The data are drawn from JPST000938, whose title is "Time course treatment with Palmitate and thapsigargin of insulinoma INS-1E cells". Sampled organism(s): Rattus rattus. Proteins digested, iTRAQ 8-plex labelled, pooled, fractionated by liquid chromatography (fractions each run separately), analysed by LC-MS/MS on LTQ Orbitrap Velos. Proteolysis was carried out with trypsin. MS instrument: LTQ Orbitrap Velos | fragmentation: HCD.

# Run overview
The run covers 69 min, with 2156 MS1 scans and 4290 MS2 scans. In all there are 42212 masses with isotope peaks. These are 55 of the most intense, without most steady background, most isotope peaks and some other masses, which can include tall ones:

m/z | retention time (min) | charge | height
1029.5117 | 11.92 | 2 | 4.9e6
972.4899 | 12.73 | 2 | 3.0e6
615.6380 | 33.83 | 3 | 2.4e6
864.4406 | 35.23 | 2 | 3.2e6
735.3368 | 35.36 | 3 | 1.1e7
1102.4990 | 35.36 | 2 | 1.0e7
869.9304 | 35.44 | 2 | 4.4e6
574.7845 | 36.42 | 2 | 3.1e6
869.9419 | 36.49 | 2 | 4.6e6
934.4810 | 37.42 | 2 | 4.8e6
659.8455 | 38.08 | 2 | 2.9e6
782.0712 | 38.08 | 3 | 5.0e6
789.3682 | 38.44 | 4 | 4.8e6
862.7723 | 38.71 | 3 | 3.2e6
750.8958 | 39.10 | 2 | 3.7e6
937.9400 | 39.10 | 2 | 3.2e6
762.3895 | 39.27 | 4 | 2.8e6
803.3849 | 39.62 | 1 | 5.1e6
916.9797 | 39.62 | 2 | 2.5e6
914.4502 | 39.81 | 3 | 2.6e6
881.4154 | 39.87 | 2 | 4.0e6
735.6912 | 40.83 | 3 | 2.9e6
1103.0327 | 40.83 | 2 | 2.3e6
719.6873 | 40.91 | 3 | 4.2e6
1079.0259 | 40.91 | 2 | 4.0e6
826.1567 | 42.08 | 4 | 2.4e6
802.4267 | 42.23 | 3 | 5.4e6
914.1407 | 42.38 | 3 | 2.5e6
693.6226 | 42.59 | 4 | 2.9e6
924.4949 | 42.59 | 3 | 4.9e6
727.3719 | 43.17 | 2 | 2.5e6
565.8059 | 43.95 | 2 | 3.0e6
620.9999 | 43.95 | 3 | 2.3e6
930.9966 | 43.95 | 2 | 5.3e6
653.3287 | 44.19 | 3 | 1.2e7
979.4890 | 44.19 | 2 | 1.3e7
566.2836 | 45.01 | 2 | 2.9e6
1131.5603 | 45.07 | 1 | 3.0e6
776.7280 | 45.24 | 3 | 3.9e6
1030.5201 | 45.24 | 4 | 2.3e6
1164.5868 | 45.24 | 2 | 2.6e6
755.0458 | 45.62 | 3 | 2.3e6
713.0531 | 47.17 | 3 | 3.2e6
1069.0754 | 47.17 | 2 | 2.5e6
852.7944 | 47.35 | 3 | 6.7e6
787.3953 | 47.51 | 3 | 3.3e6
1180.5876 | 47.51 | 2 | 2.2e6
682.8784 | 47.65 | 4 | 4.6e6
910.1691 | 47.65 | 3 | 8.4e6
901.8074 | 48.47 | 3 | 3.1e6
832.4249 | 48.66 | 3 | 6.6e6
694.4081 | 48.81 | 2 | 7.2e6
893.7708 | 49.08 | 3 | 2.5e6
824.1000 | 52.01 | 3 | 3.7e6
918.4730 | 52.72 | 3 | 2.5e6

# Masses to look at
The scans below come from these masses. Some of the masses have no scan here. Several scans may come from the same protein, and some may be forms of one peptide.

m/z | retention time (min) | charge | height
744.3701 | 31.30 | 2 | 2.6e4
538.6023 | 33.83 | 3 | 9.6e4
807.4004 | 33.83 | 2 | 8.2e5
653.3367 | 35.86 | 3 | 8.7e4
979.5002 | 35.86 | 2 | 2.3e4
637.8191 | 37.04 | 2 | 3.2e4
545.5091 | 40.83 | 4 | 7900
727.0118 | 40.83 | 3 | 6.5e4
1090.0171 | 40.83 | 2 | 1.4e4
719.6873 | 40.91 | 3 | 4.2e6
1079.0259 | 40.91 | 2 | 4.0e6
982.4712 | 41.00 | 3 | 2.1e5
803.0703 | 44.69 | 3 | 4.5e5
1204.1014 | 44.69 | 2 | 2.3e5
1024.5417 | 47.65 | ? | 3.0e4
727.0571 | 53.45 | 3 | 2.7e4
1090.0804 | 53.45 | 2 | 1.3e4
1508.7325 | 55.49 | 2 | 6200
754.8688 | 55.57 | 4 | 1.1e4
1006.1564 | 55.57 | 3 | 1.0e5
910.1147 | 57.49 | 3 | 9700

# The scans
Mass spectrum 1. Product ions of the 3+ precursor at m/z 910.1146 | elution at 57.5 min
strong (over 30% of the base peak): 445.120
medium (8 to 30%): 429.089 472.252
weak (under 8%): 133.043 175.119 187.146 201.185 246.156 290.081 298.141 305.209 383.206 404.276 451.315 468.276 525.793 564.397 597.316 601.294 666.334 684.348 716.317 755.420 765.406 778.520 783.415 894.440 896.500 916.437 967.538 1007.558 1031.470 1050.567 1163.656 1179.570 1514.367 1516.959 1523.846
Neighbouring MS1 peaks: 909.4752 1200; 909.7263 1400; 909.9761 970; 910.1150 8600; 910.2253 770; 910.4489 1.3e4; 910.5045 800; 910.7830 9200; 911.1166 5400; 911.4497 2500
Ions assigned:
immonium C(cam)	133.043
y1	175.119
y2	246.156
internal PEA	298.141
tag ion	305.209
b1	468.276
y4	472.252
b2	597.316
y5	601.294
b3-H2O	666.334
b3	684.348
y6	716.317
a4	755.420
b4-H2O	765.406
b4	783.415
b5	896.500
y8	916.437
b6	967.538
y9	1031.470
b7-H2O	1050.567
b8-H2O	1163.656
Top candidate: [iTRAQ8plex]-YESVIATLC[Carbamidomethyl]ENLDSLDEPEAR
Match confidence: 99%

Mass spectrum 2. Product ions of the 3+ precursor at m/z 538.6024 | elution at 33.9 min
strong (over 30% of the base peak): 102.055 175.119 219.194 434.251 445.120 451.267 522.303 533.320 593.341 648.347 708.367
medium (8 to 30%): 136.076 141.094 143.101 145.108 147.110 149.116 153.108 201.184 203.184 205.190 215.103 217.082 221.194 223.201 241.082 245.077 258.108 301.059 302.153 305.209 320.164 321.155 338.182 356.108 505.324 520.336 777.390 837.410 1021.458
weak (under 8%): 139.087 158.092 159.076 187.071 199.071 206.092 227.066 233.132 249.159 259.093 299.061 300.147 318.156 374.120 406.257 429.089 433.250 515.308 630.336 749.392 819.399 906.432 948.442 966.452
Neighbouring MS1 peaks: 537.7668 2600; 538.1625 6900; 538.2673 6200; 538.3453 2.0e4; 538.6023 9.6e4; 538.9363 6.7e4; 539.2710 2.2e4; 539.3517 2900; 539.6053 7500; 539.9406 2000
Ions assigned:
immonium E	102.055
immonium Y	136.076
y1-NH3	158.092
internal DA-CO	159.076
y1	175.119
internal DA	187.071
internal VD	215.103
internal DE-CO	217.082
internal DE-H2O	227.066
internal EE-H2O	241.082
internal DE	245.077
internal DAA	258.108
internal EE	259.093
tag ion	305.209
y2-NH3	321.155
y2	338.182
internal DEE-H2O	356.108
internal DEE	374.120
a1	406.257
y3-H2O	433.250
b1	434.251
y3	451.267
a2	505.324
b2-H2O	515.308
y4	522.303
b2	533.320
y5	593.341
b3-H2O	630.336
b3	648.347
y6	708.367
a4	749.392
b4	777.390
y7-H2O	819.399
y7	837.410
b5	906.432
y8-H2O	948.442
y8	966.452
b6	1021.458
Top candidate: [iTRAQ8plex]-EVDEEDAALYR
Match confidence: 99%

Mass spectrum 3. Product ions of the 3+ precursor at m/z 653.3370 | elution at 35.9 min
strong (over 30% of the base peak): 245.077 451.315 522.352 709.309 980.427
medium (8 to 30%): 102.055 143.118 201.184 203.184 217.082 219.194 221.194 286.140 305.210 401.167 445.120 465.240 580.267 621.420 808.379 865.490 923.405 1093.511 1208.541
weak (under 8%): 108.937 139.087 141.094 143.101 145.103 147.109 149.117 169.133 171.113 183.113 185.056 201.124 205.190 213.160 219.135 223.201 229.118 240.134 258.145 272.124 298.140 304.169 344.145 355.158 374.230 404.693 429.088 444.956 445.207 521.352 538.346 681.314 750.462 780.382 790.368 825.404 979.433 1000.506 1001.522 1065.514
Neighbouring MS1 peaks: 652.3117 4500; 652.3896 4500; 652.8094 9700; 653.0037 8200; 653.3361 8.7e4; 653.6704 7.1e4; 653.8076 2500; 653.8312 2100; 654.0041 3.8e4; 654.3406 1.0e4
Ions assigned:
immonium E	102.055
internal GI-CO	143.118
internal GI	171.113
internal EV-CO	201.124
internal DE-CO	217.082
internal EV	229.118
internal DE	245.077
internal VDG	272.124
internal DGI	286.140
tag ion	305.210
internal DEV	344.145
internal EVDG	401.167
y1	451.315
b1	465.240
y2	522.352
b2	580.267
y3	621.420
a3	681.314
b3	709.309
y4	750.462
a4	780.382
b4-H2O	790.368
b4	808.379
y5	865.490
b5	923.405
b6	980.427
a7	1065.514
b7	1093.511
b8	1208.541
Top candidate: [iTRAQ8plex]-C[Carbamidomethyl]DEVDGIDEVAK[iTRAQ8plex]
Match confidence: 99%

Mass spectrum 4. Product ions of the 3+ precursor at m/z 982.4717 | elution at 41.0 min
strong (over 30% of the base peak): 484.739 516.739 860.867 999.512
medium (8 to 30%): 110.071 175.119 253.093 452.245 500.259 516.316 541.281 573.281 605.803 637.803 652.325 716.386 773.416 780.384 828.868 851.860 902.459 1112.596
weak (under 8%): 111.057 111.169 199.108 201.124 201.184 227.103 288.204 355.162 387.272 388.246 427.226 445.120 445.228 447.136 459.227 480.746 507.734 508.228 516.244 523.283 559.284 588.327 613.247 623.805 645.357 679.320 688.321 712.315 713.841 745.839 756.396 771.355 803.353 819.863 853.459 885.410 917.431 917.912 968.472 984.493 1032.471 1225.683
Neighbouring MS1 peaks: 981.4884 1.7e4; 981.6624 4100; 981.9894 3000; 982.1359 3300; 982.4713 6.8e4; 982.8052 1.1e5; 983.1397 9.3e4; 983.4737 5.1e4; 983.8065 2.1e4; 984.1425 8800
Ions assigned:
immonium H	110.071
y1	175.119
internal PE-CO	199.108
internal PE	227.103
internal HD	253.093
y2	288.204
internal PEQ	355.162
y3	387.272
internal TDDD	447.136
b1	452.245
b5²⁺	459.227
y8²⁺	500.259
b6-H2O²⁺	507.734
b6-NH3²⁺	508.228
y4	516.316
b6²⁺	516.739
b2	523.283
b7²⁺	573.281
b3-CH4SO	588.327
internal PEQEE	613.247
b8²⁺	637.803
y5	645.357
b3	652.325
b9-H2O²⁺	679.320
b9²⁺	688.321
internal PEQEEV	712.315
b4-CH4SO	716.386
b10²⁺	745.839
y6-NH3	756.396
y6	773.416
b4	780.384
b11²⁺	803.353
b12-H2O²⁺	851.860
b5-CH4SO	853.459
b12²⁺	860.867
y7	902.459
b6-CH4SO	968.472
y8	999.512
b6	1032.471
y9	1112.596
y10	1225.683
Top candidate: [iTRAQ8plex]-M[Oxidation]AEQHDLETDDDLLPEQEEVIR
Match confidence: 99%

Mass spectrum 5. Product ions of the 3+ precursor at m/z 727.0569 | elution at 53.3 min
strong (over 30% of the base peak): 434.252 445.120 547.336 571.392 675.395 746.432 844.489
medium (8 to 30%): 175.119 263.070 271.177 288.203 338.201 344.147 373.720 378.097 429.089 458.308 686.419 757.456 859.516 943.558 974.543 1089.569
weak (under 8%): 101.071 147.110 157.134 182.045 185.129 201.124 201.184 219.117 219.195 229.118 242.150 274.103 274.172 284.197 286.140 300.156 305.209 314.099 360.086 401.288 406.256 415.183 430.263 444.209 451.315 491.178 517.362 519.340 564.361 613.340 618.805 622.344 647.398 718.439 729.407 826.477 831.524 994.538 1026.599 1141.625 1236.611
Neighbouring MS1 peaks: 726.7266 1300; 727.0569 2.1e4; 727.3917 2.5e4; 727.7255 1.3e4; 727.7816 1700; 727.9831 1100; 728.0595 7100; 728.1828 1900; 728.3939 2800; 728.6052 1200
Ions assigned:
immonium Q	101.071
internal AL-CO	157.134
y1	175.119
internal AL	185.129
internal LD-CO	201.124
internal LD	229.118
internal LQ	242.150
internal DM[Oxidation]	263.070
y2-NH3	271.177
internal SAD	274.103
internal IGI	284.197
internal DIG	286.140
y2	288.203
internal ALD	300.156
tag ion	305.209
internal LDD	344.147
internal DDM[Oxidation]	378.097
y3	401.288
a1	406.256
internal ALDD	415.183
b1	434.252
y4	458.308
internal LDDM[Oxidation]	491.178
a2	519.340
b2	547.336
y5	571.392
a3	647.398
b3	675.395
y6	686.419
a4	718.439
b4-NH3	729.407
b4	746.432
y7	757.456
y8-H2O	826.477
a5	831.524
y8	844.489
b5	859.516
y9	943.558
b6	974.543
y10-CH4SO	1026.599
b7	1089.569
y11-CH4SO	1141.625
b8	1236.611
Top candidate: [iTRAQ8plex]-ELQALDDM[Oxidation]VSADIGILR
Match confidence: 99%

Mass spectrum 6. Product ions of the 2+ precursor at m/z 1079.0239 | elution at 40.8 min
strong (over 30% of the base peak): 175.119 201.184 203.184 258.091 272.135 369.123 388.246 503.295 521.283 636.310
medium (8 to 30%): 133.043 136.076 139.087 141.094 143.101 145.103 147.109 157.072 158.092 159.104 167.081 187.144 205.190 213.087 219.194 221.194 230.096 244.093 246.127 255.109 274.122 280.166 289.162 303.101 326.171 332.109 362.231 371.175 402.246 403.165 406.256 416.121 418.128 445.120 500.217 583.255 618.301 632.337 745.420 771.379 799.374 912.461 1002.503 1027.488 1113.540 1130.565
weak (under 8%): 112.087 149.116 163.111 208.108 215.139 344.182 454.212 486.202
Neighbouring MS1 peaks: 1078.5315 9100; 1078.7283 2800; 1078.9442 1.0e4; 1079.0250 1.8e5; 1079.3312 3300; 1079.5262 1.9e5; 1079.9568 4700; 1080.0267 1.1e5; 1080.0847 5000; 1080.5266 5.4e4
Ions assigned:
immonium R-NH3	112.087
immonium C(cam)	133.043
immonium Y	136.076
y1-NH3	158.092
y1	175.119
internal TI-CO	187.144
internal TI	215.139
internal PC[Carbamidomethyl]-CO	230.096
internal DQ	244.093
internal C[Carbamidomethyl]L-CO	246.127
internal PC[Carbamidomethyl]	258.091
y2-NH3	272.135
internal C[Carbamidomethyl]L	274.122
y2	289.162
internal LET-H2O	326.171
internal LET	344.182
internal PC[Carbamidomethyl]L	371.175
y3	402.246
internal C[Carbamidomethyl]LE	403.165
b1	406.256
internal PC[Carbamidomethyl]LE	500.217
y4	503.295
b2	521.283
b3-H2O	618.301
y5	632.337
b3	636.310
y6	745.420
a4	771.379
b4	799.374
b5	912.461
y8	1002.503
b6	1027.488
y9-NH3	1113.540
y9	1130.565
Top candidate: [iTRAQ8plex]-TDDYLDQPC[Carbamidomethyl]LETINR
Match confidence: 99%

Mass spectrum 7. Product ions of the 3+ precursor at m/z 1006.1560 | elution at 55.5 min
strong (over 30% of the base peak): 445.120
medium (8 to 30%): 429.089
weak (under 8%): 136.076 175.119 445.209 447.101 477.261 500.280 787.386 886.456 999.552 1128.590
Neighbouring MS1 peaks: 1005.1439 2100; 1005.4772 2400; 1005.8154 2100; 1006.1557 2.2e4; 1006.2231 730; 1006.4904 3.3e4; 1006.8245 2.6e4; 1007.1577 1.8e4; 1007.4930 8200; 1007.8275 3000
Ions assigned:
immonium Y	136.076
y1	175.119
b2	477.261
y4-H2O	500.280
b4	787.386
b5	886.456
b6	999.552
b7	1128.590
Top candidate: [iTRAQ8plex]-GDFYVIEYAAC[Carbamidomethyl]DATYNEIVTLER
Match confidence: 90%

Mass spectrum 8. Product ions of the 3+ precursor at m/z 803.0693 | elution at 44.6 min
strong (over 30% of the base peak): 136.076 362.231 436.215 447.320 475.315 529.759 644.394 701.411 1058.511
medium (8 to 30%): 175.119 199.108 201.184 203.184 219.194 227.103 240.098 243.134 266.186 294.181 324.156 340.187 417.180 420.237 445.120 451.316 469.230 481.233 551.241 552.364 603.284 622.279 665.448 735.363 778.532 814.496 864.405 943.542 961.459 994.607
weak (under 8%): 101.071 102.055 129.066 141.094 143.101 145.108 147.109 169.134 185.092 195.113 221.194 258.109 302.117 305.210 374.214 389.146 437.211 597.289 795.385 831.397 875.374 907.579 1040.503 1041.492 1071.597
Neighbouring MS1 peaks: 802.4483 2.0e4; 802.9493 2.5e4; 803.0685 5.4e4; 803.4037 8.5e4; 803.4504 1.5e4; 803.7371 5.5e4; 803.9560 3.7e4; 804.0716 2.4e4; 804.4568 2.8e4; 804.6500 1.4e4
Ions assigned:
immonium Q	101.071
immonium E	102.055
immonium Y	136.076
y1	175.119
internal PP	195.113
internal PE-CO	199.108
internal PE	227.103
internal EQ-H2O	240.098
internal EL	243.134
internal EQ	258.109
tag ion	305.210
internal PPE	324.156
internal IPE	340.187
b1	362.231
y4	436.215
y4 13C	437.211
a2	447.320
internal PELE	469.230
b2	475.315
y9²⁺	481.233
y10²⁺	529.759
y5	551.241
internal PELEQ	597.289
y6	622.279
b4	701.411
y7	735.363
b5	814.496
y8	864.405
b6	943.542
y9	961.459
y10-H2O	1040.503
y10-NH3	1041.492
y10	1058.511
b7	1071.597
Top candidate: [iTRAQ8plex]-GIPELEQYDPPELADSSSR
Match confidence: 99%

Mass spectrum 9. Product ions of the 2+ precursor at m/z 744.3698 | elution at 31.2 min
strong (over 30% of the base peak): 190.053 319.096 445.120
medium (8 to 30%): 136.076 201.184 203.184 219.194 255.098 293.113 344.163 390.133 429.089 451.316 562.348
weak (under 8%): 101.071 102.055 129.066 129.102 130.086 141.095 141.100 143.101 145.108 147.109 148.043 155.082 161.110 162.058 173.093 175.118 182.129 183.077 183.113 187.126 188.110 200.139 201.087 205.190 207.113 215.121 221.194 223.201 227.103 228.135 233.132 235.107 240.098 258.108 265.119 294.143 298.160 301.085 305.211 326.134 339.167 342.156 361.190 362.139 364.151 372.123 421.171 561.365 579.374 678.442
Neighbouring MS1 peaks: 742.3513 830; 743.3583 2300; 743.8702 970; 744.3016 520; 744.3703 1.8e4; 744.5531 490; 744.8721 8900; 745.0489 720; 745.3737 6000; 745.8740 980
Ions assigned:
immonium Q	101.071
immonium E	102.055
immonium Y	136.076
a1	162.058
internal EA-CO	173.093
internal EA-H2O	183.077
b1	190.053
internal QV-CO	200.139
internal EA	201.087
internal AY-CO	207.113
internal QV	228.135
internal AY	235.107
internal EQ-H2O	240.098
b2-CH4SO	255.098
internal EQ	258.108
internal YE-CO	265.119
internal YE	293.113
b2-H2O	301.085
tag ion	305.211
b2	319.096
b3-CH4SO	326.134
a3	362.139
internal EAY	364.151
b3-H2O	372.123
b3	390.133
internal YEQ	421.171
y1	451.316
y2-H2O	561.365
y2-NH3	562.348
y2	579.374
y3	678.442
Top candidate: [Acetyl]-M[Oxidation]EAYEQVQK[iTRAQ8plex]
Match confidence: 99%

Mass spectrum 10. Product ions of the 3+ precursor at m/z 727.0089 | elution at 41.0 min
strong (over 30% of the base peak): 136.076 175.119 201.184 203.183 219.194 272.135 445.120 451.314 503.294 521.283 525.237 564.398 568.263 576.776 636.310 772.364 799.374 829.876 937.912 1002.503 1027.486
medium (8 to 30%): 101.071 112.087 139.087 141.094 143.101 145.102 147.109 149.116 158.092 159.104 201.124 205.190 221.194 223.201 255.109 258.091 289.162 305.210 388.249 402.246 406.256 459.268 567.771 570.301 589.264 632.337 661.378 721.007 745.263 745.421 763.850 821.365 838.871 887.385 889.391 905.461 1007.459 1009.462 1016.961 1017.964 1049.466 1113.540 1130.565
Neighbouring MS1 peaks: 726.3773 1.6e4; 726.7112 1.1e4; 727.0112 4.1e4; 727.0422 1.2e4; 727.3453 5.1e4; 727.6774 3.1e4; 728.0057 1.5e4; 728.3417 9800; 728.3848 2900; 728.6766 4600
Compared with scan 6, the neutral mass is about 21.97 Da heavier. Shared peaks include that scan's y1, y2, y3, y4, y5, y6, y8 and y9. Moved by the same mass: that scan's b6 to 1049.466.
Ions assigned:
immonium Q	101.071
immonium R-NH3	112.087
immonium Y	136.076
y1-NH3	158.092
y1	175.119
internal PC[Carbamidomethyl]	258.091
y2-NH3	272.135
y2	289.162
tag ion	305.210
y3	402.246
b1	406.256
y4	503.294
b2	521.283
y5	632.337
b3	636.310
precursor-H2O³⁺	721.007
y6	745.421
y12-NH3²⁺	763.850
y12²⁺	772.364
b4	799.374
y13-NH3²⁺	821.365
y13²⁺	829.876
y14²⁺	887.385
y8	1002.503
b6	1049.466
y9-NH3	1113.540
y9	1130.565
Top candidate: [iTRAQ8plex]-TDDYLDQPC[Carbamidomethyl]LETINR + a sodium ion in place of a proton (+21.982 Da) (site open)
Match confidence: 90%

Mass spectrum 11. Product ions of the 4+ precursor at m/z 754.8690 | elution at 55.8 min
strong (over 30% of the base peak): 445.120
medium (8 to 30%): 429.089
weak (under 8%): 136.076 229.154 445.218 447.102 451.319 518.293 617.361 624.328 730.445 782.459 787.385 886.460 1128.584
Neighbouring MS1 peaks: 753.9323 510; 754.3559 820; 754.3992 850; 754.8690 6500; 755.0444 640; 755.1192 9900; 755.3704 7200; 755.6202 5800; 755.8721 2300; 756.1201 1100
The same neutral mass as scan 7, at another charge and at about the same time. The peaks in common include that scan's b4, b5 and b7.
Ions assigned:
immonium Y	136.076
y4	518.293
y5	617.361
b3	624.328
y6	730.445
b4	787.385
b5	886.460
b7	1128.584
Top candidate: [iTRAQ8plex]-GDFYVIEYAAC[Carbamidomethyl]DATYNEIVTLER
Match confidence: 90%

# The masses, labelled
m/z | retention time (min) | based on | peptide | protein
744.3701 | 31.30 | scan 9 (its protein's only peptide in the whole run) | [Acetyl]-M[Oxidation]EAYEQVQK[iTRAQ8plex] | Fam32a (rests on one peptide)
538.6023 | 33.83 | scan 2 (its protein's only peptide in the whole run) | [iTRAQ8plex]-EVDEEDAALYR | Ric8a (rests on one peptide)
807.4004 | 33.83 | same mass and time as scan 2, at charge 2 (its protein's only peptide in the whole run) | [iTRAQ8plex]-EVDEEDAALYR | Ric8a (rests on one peptide)
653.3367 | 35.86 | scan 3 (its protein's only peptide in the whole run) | [iTRAQ8plex]-C[Carbamidomethyl]DEVDGIDEVAK[iTRAQ8plex] | Parp1 (rests on one peptide)
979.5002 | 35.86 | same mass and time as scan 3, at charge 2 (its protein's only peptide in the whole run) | [iTRAQ8plex]-C[Carbamidomethyl]DEVDGIDEVAK[iTRAQ8plex] | Parp1 (rests on one peptide)
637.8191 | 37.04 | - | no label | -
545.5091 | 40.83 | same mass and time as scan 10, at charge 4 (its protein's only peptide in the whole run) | [iTRAQ8plex]-TDDYLDQPC[Carbamidomethyl]LETINR with a sodium ion in place of a proton (+21.982 Da) (unlocalised) | Gdi1 (rests on one peptide)
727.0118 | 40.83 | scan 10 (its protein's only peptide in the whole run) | [iTRAQ8plex]-TDDYLDQPC[Carbamidomethyl]LETINR with a sodium ion in place of a proton (+21.982 Da) (unlocalised) | Gdi1 (rests on one peptide)
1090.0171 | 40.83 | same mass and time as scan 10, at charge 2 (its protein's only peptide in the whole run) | [iTRAQ8plex]-TDDYLDQPC[Carbamidomethyl]LETINR plus a sodium ion in place of a proton (+21.982 Da), site not determined | Gdi1 (rests on one peptide)
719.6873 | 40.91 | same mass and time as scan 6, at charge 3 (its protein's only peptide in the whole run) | [iTRAQ8plex]-TDDYLDQPC[Carbamidomethyl]LETINR | Gdi1 (rests on one peptide)
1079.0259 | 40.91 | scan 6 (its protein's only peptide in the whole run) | [iTRAQ8plex]-TDDYLDQPC[Carbamidomethyl]LETINR | Gdi1 (rests on one peptide)
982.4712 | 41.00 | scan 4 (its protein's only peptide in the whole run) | [iTRAQ8plex]-M[Oxidation]AEQHDLETDDDLLPEQEEVIR | Ecpas (rests on one peptide)
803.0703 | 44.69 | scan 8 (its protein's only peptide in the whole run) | [iTRAQ8plex]-GIPELEQYDPPELADSSSR | Scyl1 (rests on one peptide)
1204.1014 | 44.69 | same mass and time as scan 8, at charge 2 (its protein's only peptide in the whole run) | [iTRAQ8plex]-GIPELEQYDPPELADSSSR | Scyl1 (rests on one peptide)
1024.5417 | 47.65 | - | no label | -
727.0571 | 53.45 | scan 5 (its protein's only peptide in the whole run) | [iTRAQ8plex]-ELQALDDM[Oxidation]VSADIGILR | Gorab (rests on one peptide)
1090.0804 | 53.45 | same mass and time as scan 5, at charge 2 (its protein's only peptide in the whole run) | [iTRAQ8plex]-ELQALDDM[Oxidation]VSADIGILR | Gorab (rests on one peptide)
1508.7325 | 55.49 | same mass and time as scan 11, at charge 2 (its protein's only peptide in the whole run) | [iTRAQ8plex]-GDFYVIEYAAC[Carbamidomethyl]DATYNEIVTLER | Fxr2 (rests on one peptide)
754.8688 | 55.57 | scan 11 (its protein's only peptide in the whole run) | [iTRAQ8plex]-GDFYVIEYAAC[Carbamidomethyl]DATYNEIVTLER | Fxr2 (rests on one peptide)
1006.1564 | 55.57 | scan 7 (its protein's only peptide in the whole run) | [iTRAQ8plex]-GDFYVIEYAAC[Carbamidomethyl]DATYNEIVTLER | Fxr2 (rests on one peptide)
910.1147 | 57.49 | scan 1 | [iTRAQ8plex]-YESVIATLC[Carbamidomethyl]ENLDSLDEPEAR | Ap1b1